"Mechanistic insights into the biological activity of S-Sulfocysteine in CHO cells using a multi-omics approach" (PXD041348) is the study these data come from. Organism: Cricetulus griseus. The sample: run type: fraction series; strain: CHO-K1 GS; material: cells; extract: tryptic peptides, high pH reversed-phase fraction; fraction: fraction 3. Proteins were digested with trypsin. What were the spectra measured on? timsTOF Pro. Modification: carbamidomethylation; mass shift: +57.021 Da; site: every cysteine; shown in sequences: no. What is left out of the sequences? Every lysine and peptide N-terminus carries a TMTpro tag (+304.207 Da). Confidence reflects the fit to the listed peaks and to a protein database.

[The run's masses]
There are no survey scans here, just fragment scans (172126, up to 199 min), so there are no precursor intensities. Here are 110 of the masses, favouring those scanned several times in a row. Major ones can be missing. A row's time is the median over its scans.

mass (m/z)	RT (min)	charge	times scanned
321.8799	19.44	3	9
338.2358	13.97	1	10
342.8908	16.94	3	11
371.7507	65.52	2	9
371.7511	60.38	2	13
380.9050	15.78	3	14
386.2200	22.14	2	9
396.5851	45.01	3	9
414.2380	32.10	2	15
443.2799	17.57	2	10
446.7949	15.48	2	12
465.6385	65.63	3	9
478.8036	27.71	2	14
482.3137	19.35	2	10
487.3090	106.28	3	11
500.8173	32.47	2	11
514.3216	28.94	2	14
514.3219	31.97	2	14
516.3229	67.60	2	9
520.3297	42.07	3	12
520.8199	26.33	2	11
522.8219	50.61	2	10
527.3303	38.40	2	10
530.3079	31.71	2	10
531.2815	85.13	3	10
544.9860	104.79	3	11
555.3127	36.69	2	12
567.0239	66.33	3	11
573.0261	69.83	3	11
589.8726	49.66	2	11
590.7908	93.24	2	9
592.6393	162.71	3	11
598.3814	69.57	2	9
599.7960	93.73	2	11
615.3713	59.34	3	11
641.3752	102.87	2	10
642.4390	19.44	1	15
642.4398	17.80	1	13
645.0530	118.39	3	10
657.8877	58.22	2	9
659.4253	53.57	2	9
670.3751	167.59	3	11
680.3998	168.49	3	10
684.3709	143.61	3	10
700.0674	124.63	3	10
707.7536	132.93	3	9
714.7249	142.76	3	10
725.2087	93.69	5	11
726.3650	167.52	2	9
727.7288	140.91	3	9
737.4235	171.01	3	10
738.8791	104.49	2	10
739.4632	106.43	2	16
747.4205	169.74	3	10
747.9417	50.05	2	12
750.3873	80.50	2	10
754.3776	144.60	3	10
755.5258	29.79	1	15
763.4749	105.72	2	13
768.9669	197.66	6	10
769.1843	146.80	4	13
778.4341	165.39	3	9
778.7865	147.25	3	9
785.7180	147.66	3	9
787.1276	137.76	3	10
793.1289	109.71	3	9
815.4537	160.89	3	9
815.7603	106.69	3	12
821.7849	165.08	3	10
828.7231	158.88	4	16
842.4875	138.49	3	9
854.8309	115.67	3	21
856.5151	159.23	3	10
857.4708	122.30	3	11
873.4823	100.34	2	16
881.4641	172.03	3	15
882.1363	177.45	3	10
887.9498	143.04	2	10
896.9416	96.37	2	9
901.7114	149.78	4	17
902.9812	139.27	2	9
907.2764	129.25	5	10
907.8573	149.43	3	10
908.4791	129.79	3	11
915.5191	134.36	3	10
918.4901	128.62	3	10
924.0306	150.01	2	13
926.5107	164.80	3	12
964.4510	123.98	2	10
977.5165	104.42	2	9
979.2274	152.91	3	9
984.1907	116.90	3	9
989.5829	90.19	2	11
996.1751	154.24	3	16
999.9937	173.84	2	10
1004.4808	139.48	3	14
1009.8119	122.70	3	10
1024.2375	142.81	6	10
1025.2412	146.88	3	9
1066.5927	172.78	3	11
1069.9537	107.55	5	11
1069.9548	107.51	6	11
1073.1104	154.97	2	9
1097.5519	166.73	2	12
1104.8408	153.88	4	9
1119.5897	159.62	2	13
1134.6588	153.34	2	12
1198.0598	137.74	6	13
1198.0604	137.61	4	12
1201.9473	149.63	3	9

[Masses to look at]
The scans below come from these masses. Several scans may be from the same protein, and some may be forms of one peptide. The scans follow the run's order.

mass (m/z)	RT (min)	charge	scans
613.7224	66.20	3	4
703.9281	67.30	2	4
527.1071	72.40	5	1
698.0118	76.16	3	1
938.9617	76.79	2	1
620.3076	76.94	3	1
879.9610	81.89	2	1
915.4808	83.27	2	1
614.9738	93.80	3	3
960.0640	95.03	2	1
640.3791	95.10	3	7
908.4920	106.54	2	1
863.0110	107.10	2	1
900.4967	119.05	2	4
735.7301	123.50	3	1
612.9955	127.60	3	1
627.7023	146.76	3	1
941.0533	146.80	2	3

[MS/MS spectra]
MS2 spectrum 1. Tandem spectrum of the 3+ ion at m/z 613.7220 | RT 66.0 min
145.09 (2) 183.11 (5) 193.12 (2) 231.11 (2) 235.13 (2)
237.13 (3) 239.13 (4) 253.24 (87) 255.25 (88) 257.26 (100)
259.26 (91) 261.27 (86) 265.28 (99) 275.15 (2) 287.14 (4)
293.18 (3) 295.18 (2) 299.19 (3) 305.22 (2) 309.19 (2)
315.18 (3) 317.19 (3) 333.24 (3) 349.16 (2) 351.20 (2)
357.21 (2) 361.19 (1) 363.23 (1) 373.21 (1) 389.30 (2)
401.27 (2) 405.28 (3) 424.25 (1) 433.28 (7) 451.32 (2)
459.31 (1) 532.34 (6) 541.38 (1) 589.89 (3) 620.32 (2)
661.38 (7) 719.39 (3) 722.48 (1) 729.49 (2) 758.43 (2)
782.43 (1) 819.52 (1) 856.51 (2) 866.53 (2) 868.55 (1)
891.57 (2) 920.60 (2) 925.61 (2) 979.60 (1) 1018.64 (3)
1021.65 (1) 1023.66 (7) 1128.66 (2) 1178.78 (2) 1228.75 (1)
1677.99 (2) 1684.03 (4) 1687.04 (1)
Ranked matches: {"QVEPPTKK": "90%"}
From: Elongation factor 1-delta (A0A8C2QHY8)
Assigned peaks: 451.32 y1+ | 1178.78 y5+ | 589.89 y5++ | 433.28 b1+ | 532.34 b2+ | 661.38 b3+ | 758.43 b4+ | 405.28 a1+

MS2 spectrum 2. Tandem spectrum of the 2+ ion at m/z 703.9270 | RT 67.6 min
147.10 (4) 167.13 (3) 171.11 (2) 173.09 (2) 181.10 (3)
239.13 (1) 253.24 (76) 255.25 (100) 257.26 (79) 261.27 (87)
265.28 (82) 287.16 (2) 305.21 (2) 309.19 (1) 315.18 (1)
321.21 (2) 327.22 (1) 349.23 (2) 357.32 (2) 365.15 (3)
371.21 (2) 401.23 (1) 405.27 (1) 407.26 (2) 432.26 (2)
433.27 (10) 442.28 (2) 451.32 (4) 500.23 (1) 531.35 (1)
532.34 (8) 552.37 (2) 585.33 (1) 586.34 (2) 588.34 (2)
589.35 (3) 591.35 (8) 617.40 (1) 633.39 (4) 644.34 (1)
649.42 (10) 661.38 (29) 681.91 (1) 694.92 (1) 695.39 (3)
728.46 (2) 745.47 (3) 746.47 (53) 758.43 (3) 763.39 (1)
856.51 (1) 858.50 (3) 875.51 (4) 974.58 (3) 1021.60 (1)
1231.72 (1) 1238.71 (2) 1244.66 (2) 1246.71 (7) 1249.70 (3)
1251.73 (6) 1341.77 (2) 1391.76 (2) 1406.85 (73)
Relative to scan 1, this peptide measures about 432.30 Da lighter. The peaks in common include that scan's b1+, b2+, b3+, b4+ and y1+. Shifted by that mass: scan 1's y5+ to 746.47 (y4+ here).
Ranked matches: {"QVEPPTK": "99%"}
From: Elongation factor 1-delta (A0A8C2QHY8)
Assigned peaks: 451.32 y1+ | 552.37 y2+ | 649.42 y3+ | 746.47 y4+ | 875.51 y5+ | 974.58 y6+ | 433.27 b1+ | 532.34 b2+ | 661.38 b3+ | 758.43 b4+ | 728.46 y4-H2O+ | 405.27 a1+ | 633.39 a3+ | 694.92 precursor-H2O++ | 1406.85 precursor+ | 305.21 whole tag

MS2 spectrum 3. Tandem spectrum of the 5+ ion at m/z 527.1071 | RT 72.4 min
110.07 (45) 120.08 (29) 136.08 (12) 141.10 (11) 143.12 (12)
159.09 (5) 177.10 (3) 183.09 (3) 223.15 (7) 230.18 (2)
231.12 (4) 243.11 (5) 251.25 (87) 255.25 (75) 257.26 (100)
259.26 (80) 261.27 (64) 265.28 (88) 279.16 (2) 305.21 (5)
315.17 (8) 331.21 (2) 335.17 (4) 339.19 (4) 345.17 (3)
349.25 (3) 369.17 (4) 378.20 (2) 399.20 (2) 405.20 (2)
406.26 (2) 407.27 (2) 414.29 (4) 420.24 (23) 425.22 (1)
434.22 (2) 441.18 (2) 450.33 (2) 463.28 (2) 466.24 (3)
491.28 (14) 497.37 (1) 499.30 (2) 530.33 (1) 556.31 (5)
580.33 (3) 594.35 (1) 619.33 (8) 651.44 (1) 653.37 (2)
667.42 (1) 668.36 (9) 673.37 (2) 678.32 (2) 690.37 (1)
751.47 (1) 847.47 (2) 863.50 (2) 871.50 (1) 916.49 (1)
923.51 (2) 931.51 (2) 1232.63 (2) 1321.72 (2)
Ranked matches: no confident match

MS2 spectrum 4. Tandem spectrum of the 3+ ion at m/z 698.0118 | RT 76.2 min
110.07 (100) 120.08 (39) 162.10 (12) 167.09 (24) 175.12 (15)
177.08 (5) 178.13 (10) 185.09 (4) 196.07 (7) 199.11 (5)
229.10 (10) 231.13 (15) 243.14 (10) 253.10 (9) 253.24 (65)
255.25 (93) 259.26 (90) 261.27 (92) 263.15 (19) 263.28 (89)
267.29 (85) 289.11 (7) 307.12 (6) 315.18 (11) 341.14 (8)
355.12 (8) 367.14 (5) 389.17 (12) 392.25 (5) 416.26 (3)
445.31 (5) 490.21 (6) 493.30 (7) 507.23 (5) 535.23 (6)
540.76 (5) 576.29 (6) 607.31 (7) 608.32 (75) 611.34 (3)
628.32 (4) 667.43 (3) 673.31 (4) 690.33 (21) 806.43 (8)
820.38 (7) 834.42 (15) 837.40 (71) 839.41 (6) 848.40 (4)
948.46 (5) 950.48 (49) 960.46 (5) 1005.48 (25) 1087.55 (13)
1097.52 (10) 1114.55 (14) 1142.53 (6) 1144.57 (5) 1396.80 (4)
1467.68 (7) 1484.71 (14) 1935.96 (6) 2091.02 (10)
Ranked matches: {"STDPENGHIFNCIQR": "99%"}
From: Glutathione S-transferase 3, mitochondrial (Mgst3, G3HPP3)
Assigned peaks: 175.12 y1+ | 416.26 y3+ | 576.29 y4+ | 690.33 y5+ | 837.40 y6+ | 950.48 y7+ | 1087.55 y8+ | 1144.57 y9+ | 1484.71 y12+ | 392.25 b1+ | 493.30 b2+ | 608.32 b3+ | 834.42 b5+ | 948.46 b6+ | 1005.48 b7+ | 1142.53 b8+ | 628.32 b9++ | 673.31 y5-NH3+ | 820.38 y6-NH3+ | 1467.68 y12-NH3+ | 806.43 a5+ | 1114.55 a8+ | 341.14 internal-PEN | 535.23 internal-PENGH | 110.07 imm H | 120.08 imm F

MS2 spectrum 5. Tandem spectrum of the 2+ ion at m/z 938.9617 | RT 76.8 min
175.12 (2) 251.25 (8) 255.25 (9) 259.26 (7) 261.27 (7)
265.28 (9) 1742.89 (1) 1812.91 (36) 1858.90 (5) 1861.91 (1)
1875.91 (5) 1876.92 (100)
Ranked matches: {"FYEQM(ox)NGPVTAGSR": "60%"}
From: Elongation factor 1-delta (A0A8C2QHY8), if the peptide is right
Assigned peaks: 175.12 y1+ | 1876.92 precursor+

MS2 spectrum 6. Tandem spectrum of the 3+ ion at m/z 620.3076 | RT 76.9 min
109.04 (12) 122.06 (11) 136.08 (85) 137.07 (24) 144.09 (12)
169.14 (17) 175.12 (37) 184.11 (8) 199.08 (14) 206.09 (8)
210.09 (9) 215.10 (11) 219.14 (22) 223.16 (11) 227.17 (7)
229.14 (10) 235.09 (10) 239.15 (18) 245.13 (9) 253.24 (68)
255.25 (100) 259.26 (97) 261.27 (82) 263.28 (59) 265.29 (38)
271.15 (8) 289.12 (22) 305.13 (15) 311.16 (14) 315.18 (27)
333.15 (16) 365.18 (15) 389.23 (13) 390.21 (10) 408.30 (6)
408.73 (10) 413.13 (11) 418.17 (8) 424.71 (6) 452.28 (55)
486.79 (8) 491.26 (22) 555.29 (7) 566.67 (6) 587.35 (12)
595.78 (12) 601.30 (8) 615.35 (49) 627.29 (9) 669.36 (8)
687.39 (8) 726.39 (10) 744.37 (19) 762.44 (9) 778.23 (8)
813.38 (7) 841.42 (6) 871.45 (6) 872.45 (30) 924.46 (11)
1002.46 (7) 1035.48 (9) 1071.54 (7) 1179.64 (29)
Ranked matches: unassigned

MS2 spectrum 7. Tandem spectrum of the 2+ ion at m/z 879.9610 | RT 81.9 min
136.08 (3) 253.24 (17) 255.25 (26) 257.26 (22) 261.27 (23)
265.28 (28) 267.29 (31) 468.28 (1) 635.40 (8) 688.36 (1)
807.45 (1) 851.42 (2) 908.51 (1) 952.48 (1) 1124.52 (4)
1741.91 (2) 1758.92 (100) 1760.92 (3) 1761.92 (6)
Ranked matches: {"YGYYTGDPSK": "90%"}
From: Glutathione S-transferase 3, mitochondrial (Mgst3, G3HPP3)
Assigned peaks: 635.40 y3+ | 807.45 y5+ | 908.51 y6+ | 688.36 b3+ | 851.42 b4+ | 952.48 b5+ | 1124.52 b7+ | 1758.92 precursor+ | 136.08 imm Y

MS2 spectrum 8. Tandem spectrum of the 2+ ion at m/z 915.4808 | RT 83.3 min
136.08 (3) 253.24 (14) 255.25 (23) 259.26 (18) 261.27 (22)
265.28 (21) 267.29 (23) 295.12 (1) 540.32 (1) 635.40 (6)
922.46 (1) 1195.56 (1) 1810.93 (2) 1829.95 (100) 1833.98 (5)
Against scan 7, the neutral mass is about 71.04 Da heavier. Recurring here: scan 7's y3+. Moved by the same mass: that scan's b4+ to 922.46 (b5+ here), b7+ to 1195.56 (b8+ here).
Ranked matches: {"AYGYYTGDPSK": "60%"}
From: Glutathione S-transferase 3, mitochondrial (Mgst3, G3HPP3), if the peptide is right
Assigned peaks: 635.40 y3+ | 922.46 b5+ | 1195.56 b8+ | 1829.95 precursor+ | 136.08 imm Y

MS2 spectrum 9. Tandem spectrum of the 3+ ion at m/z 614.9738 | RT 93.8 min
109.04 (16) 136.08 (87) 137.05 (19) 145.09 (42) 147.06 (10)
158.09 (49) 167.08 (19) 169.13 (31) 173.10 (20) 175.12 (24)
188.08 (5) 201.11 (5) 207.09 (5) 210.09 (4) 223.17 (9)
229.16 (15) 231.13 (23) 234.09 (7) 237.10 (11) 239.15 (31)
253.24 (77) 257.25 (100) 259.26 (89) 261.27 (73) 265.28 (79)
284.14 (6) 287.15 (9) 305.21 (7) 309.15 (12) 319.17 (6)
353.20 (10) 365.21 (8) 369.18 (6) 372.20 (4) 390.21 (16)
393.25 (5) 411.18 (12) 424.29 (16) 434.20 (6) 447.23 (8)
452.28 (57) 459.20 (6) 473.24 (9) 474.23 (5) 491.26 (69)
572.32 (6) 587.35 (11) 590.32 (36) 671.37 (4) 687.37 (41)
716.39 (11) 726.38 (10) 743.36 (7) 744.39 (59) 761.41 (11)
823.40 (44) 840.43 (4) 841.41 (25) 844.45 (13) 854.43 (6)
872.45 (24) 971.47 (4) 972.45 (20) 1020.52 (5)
Ranked matches: none found

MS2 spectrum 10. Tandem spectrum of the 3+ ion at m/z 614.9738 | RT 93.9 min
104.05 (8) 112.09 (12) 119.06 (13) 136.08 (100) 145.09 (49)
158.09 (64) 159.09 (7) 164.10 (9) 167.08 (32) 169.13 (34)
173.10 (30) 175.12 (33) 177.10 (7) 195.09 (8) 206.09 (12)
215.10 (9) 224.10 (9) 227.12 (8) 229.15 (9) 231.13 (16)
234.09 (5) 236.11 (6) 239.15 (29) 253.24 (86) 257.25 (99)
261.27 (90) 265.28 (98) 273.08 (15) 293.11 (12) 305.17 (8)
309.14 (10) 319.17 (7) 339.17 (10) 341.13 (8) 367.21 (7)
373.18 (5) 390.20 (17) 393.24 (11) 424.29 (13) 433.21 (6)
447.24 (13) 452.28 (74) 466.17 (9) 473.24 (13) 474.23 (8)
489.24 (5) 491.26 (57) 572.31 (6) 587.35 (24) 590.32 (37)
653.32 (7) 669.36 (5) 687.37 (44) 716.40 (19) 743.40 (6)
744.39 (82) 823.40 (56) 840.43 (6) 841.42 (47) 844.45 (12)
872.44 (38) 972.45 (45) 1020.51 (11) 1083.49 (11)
Ranked matches: no reliable match

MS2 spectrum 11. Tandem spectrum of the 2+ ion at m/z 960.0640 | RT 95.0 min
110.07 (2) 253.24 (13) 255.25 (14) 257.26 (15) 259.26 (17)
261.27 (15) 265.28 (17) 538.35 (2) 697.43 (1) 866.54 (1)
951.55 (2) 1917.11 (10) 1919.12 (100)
Ranked matches: {"GVVHDLQQSISK": "90%"}
From: Elongation factor 1-delta (A0A8C2QHY8)
Assigned peaks: 538.35 y2+ | 866.54 y5+ | 697.43 b4+ | 951.55 precursor-NH3++ | 1919.12 precursor+ | 110.07 imm H

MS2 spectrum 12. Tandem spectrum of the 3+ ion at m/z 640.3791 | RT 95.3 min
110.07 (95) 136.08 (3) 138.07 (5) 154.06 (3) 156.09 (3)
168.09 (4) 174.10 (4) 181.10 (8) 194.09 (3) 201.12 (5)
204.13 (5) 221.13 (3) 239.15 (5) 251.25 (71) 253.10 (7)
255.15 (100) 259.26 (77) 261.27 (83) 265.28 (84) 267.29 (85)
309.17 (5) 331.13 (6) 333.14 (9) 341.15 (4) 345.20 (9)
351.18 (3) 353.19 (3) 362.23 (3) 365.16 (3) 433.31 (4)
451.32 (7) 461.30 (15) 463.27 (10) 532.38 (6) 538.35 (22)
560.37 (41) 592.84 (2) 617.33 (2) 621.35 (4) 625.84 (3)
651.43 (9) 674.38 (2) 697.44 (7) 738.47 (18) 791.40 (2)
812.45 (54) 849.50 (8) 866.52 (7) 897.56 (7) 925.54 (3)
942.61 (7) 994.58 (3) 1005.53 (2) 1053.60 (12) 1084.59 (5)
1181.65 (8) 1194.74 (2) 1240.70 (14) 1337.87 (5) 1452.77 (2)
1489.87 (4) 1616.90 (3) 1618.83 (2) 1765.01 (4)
Same neutral mass as scan 11, in a different charge state and at about the same time. Shared peaks include that scan's b4+, y2+ and y5+.
Ranked matches: {"GVVHDLQQSISK": "99%"}
From: Elongation factor 1-delta (A0A8C2QHY8)
Assigned peaks: 451.32 y1+ | 538.35 y2+ | 651.43 y3+ | 738.47 y4+ | 866.52 y5+ | 994.58 y6+ | 362.23 b1+ | 461.30 b2+ | 560.37 b3+ | 697.44 b4+ | 812.45 b5+ | 925.54 b6+ | 463.27 b6++ | 1053.60 b7+ | 1181.65 b8+ | 849.50 y5-NH3+ | 625.84 b9-H2O++ | 433.31 a2+ | 532.38 a3+ | 110.07 imm H

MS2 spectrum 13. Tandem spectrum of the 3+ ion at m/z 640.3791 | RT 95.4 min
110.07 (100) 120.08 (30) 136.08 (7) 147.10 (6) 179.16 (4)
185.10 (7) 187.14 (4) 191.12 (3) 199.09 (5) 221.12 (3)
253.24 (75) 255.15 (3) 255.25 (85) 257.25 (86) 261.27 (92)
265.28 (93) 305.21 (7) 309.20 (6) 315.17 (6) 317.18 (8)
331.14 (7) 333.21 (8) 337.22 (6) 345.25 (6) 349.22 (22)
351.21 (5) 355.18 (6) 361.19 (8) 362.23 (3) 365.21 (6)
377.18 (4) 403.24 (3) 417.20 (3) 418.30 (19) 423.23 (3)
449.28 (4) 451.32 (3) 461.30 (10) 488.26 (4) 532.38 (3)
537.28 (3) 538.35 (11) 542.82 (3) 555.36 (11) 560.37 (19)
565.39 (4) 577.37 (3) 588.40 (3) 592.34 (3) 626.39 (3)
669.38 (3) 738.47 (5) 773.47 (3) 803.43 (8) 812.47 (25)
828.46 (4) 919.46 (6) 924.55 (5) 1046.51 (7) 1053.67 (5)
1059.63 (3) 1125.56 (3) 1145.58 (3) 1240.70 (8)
Same precursor as scan 12 and at about the same time. The peaks in common include that scan's b1+, b2+, b3+, y1+, y2+ and y4+.
Ranked matches: {"GVVHDLQQSISK": "99%"}
From: Elongation factor 1-delta (A0A8C2QHY8)
Assigned peaks: 451.32 y1+ | 538.35 y2+ | 738.47 y4+ | 362.23 b1+ | 461.30 b2+ | 560.37 b3+ | 349.22 b4++ | 812.47 b5+ | 532.38 a3+ | 110.07 imm H

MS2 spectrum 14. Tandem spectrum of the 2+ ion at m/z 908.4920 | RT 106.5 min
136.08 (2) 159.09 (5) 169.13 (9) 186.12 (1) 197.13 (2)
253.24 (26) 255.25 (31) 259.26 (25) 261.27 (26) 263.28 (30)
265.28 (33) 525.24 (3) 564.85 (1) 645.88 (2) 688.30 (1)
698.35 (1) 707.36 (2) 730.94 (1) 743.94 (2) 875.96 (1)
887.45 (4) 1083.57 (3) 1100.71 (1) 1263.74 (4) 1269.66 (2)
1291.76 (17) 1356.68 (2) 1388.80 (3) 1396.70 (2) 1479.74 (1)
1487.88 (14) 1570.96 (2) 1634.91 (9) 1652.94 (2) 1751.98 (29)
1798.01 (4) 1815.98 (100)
Ranked matches: {"YKVEYPVM(ox)Y": "75%"}
From: Glutathione S-transferase 3, mitochondrial (Mgst3, G3HPP3), if the peptide is right
Assigned peaks: 525.24 y4+ | 688.30 y5+ | 564.85 b4++ | 1291.76 b5+ | 1388.80 b6+ | 1487.88 b7+ | 1634.91 b8+ | 1815.98 precursor+ | 136.08 imm Y

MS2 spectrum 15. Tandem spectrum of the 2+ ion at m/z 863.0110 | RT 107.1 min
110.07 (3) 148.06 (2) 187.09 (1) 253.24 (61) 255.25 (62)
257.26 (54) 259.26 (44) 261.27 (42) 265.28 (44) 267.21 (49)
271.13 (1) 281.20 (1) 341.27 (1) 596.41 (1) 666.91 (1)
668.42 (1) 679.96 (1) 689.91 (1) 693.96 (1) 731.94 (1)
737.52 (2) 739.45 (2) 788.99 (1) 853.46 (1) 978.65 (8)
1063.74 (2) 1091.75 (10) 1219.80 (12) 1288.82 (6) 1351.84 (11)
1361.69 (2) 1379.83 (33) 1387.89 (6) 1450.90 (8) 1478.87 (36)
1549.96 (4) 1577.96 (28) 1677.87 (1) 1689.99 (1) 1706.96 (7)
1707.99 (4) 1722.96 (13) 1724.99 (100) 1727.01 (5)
Ranked matches: {"KLQIQCVVE": "75%"}
From: Elongation factor 1-delta (A0A8C2QHY8), if the peptide is right
Assigned peaks: 148.06 y1+ | 737.52 b1+ | 978.65 b3+ | 1091.75 b4+ | 1219.80 b5+ | 1379.83 b6+ | 1577.96 b8+ | 1063.74 a4+ | 1351.84 a6+ | 1549.96 a8+

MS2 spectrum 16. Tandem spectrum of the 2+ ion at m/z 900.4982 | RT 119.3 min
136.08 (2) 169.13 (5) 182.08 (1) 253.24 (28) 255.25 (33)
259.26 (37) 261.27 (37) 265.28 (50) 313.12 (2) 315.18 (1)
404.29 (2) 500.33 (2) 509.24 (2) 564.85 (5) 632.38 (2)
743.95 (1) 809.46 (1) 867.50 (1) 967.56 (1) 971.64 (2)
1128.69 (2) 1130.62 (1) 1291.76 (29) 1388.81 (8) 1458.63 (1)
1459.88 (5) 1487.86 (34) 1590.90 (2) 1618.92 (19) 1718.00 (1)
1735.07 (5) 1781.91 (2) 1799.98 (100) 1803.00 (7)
Ranked matches: {"YKVEYPVMY": "98%"}
From: Glutathione S-transferase 3, mitochondrial (Mgst3, G3HPP3)
Assigned peaks: 182.08 y1+ | 313.12 y2+ | 509.24 y4+ | 1128.69 b4+ | 564.85 b4++ | 1291.76 b5+ | 1388.81 b6+ | 1487.86 b7+ | 1618.92 b8+ | 971.64 a3+ | 1459.88 a7+ | 1799.98 precursor+ | 136.08 imm Y

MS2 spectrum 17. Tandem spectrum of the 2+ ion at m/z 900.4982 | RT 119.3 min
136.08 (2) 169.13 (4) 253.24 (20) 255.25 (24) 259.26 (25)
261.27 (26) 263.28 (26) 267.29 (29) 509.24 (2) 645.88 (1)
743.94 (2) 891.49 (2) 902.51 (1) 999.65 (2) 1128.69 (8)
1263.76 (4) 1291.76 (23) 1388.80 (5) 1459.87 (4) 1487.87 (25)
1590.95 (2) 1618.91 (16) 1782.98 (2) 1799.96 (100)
Same precursor as scan 16 and at about the same time. Recurring here: scan 16's b4+, b5+, b6+, b7+, b8+ and y4+.
Ranked matches: {"YKVEYPVMY": "99%"}
From: Glutathione S-transferase 3, mitochondrial (Mgst3, G3HPP3)
Assigned peaks: 509.24 y4+ | 999.65 b3+ | 1128.69 b4+ | 1291.76 b5+ | 1388.80 b6+ | 1487.87 b7+ | 1618.91 b8+ | 1263.76 a5+ | 1459.87 a7+ | 891.49 precursor-H2O++ | 136.08 imm Y

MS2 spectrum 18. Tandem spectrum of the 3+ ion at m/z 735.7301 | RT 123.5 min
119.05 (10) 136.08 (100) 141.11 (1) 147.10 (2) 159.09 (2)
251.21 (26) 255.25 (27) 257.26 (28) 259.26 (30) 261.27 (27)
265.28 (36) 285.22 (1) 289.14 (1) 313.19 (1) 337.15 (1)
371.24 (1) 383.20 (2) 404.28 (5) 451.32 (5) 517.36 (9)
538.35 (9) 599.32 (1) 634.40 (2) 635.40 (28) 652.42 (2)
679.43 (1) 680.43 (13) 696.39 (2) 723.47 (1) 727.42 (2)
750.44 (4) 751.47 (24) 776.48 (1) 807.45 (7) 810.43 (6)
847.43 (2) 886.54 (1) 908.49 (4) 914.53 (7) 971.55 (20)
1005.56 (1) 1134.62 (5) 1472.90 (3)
Relative to scan 7, this peptide measures about 446.26 Da heavier. The peaks in common include that scan's y3+, y5+ and y6+. Moved by the same mass: scan 7's b3+ to 1134.62 (b7+ here).
Ranked matches: {"VLYAYGYYTGDPSK": "99%"}
From: Glutathione S-transferase 3, mitochondrial (Mgst3, G3HPP3)
Assigned peaks: 451.32 y1+ | 538.35 y2+ | 635.40 y3+ | 807.45 y5+ | 908.49 y6+ | 404.28 b1+ | 517.36 b2+ | 680.43 b3+ | 751.47 b4+ | 914.53 b5+ | 971.55 b6+ | 1134.62 b7+ | 723.47 a4+ | 136.08 imm Y

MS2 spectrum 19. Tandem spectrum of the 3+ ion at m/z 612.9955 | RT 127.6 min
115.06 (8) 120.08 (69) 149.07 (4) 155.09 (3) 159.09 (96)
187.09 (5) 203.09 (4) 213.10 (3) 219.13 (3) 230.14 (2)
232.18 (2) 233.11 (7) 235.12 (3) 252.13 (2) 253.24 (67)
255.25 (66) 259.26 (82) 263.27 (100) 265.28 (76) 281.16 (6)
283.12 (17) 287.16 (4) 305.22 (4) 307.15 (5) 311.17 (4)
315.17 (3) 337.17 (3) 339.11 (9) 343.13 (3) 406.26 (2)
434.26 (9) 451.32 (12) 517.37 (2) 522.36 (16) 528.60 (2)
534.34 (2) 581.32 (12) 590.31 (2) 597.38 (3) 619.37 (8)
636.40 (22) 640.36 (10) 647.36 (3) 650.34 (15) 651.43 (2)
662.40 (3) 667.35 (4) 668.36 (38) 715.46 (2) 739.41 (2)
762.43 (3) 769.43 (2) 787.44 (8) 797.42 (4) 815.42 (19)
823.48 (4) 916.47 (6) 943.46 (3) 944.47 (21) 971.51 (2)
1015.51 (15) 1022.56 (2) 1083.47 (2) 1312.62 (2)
Ranked matches: {"EFSFEAWNAK": "99%"}
From: General transcription factor II-I (Gtf2i, A0A9J7JN83)
Assigned peaks: 451.32 y1+ | 522.36 y2+ | 636.40 y3+ | 1022.56 y6+ | 434.26 b1+ | 581.32 b2+ | 668.36 b3+ | 815.42 b4+ | 944.47 b5+ | 1015.51 b6+ | 619.37 y3-NH3+ | 650.34 b3-H2O+ | 797.42 b4-H2O+ | 406.26 a1+ | 640.36 a3+ | 916.47 a5+ | 120.08 imm F | 159.09 imm W | 305.22 whole tag

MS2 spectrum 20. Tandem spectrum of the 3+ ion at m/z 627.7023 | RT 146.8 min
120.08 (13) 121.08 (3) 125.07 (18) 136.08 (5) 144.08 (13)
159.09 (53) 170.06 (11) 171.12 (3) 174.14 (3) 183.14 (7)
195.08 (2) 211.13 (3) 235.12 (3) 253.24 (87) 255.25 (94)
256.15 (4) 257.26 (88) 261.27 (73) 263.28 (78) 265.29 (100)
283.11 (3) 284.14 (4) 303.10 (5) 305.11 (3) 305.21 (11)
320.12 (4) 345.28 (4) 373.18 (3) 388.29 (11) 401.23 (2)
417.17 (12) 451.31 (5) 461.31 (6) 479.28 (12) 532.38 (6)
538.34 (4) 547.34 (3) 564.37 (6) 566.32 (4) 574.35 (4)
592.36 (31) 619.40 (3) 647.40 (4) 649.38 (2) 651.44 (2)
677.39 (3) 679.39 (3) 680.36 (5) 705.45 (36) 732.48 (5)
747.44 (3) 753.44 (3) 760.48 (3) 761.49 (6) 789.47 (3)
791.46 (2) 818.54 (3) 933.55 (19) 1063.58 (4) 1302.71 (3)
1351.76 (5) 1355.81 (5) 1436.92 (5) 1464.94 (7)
Ranked matches: {"SSILLDVKPWD": "99%"}
From: Elongation factor 1-delta (A0A8C2QHY8)
Assigned peaks: 320.12 y2+ | 417.17 y3+ | 1063.58 y6+ | 479.28 b2+ | 592.36 b3+ | 705.45 b4+ | 818.54 b5+ | 933.55 b6+ | 1464.94 b8+ | 574.35 b3-H2O+ | 564.37 a3+ | 647.40 internal-DVK | 760.48 internal-LDVK | 159.09 imm W | 305.21 whole tag

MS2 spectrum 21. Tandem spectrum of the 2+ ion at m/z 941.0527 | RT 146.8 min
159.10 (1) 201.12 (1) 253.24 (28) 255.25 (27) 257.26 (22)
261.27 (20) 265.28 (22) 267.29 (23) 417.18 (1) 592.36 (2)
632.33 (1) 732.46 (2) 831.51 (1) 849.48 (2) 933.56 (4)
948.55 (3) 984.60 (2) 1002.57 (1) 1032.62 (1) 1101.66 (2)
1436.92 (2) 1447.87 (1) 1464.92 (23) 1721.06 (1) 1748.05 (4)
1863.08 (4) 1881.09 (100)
Same neutral mass as scan 20, in a different charge state and at about the same time. The peaks in common include that scan's b3+, b6+, b8+ and y3+.
Ranked matches: {"SSILLDVKPWD": "90%"}
From: Elongation factor 1-delta (A0A8C2QHY8)
Assigned peaks: 417.18 y3+ | 849.48 y4+ | 948.55 y5+ | 592.36 b3+ | 933.56 b6+ | 1032.62 b7+ | 1464.92 b8+ | 1748.05 b10+ | 1447.87 b8-NH3+ | 1436.92 a8+ | 1881.09 precursor+

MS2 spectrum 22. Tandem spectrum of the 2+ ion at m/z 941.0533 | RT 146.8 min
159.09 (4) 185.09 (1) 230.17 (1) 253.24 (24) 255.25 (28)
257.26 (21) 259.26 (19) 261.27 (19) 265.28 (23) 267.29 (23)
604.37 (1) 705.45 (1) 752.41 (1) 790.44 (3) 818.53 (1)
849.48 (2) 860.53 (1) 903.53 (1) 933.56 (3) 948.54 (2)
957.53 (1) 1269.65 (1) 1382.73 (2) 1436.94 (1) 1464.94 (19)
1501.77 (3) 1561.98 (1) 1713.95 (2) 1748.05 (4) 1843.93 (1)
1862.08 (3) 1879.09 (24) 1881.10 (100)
The same precursor as scan 21 and at about the same time. The peaks in common include scan 21's b6+, b10+, y4+ and y5+.
Ranked matches: {"SSILLDVKPWD": "90%"}
From: Elongation factor 1-delta (A0A8C2QHY8)
Assigned peaks: 849.48 y4+ | 948.54 y5+ | 705.45 b4+ | 818.53 b5+ | 933.56 b6+ | 1561.98 b9+ | 1748.05 b10+ | 1881.10 precursor+ | 159.09 imm W

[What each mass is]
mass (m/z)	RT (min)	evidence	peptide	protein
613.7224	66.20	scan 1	QVEPPTKK	Elongation factor 1-delta (A0A8C2QHY8)
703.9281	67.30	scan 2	QVEPPTK	Elongation factor 1-delta (A0A8C2QHY8)
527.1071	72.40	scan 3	no label	-
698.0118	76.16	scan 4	STDPENGHIFNCIQR	Mgst3
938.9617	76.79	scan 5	FYEQM(ox)NGPVTAGSR (uncertain)	Elongation factor 1-delta (A0A8C2QHY8), if the peptide is right
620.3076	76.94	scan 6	no label	-
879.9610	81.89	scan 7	YGYYTGDPSK	Mgst3
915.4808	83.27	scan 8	AYGYYTGDPSK (uncertain)	Mgst3, if the peptide is right
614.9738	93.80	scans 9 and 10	no label	-
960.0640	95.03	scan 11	GVVHDLQQSISK	Elongation factor 1-delta (A0A8C2QHY8)
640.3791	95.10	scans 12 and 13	GVVHDLQQSISK	Elongation factor 1-delta (A0A8C2QHY8)
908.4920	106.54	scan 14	YKVEYPVM(ox)Y (uncertain)	Mgst3, if the peptide is right
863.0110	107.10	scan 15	KLQIQCVVE (uncertain)	Elongation factor 1-delta (A0A8C2QHY8), if the peptide is right
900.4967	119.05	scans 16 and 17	YKVEYPVMY	Mgst3
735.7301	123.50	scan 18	VLYAYGYYTGDPSK	Mgst3
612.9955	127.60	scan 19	EFSFEAWNAK	Gtf2i
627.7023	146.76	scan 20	SSILLDVKPWD	Elongation factor 1-delta (A0A8C2QHY8)
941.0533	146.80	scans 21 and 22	SSILLDVKPWD	Elongation factor 1-delta (A0A8C2QHY8)

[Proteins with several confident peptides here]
- Scans 1, 2, 11, 12, 13, 20, 21 and 22: 4 peptides of Elongation factor 1-delta (A0A8C2QHY8). These scans cover residues 464-475, 505-512 and 564-574 of its 649 residues. Scans 5 and 15 may belong here too.
- Scans 4, 7, 16, 17 and 18: 4 peptides of Glutathione S-transferase 3, mitochondrial (Mgst3, G3HPP3). These scans cover residues 36-59 and 98-111 of its 152 residues. Scans 8 and 14 may belong here too.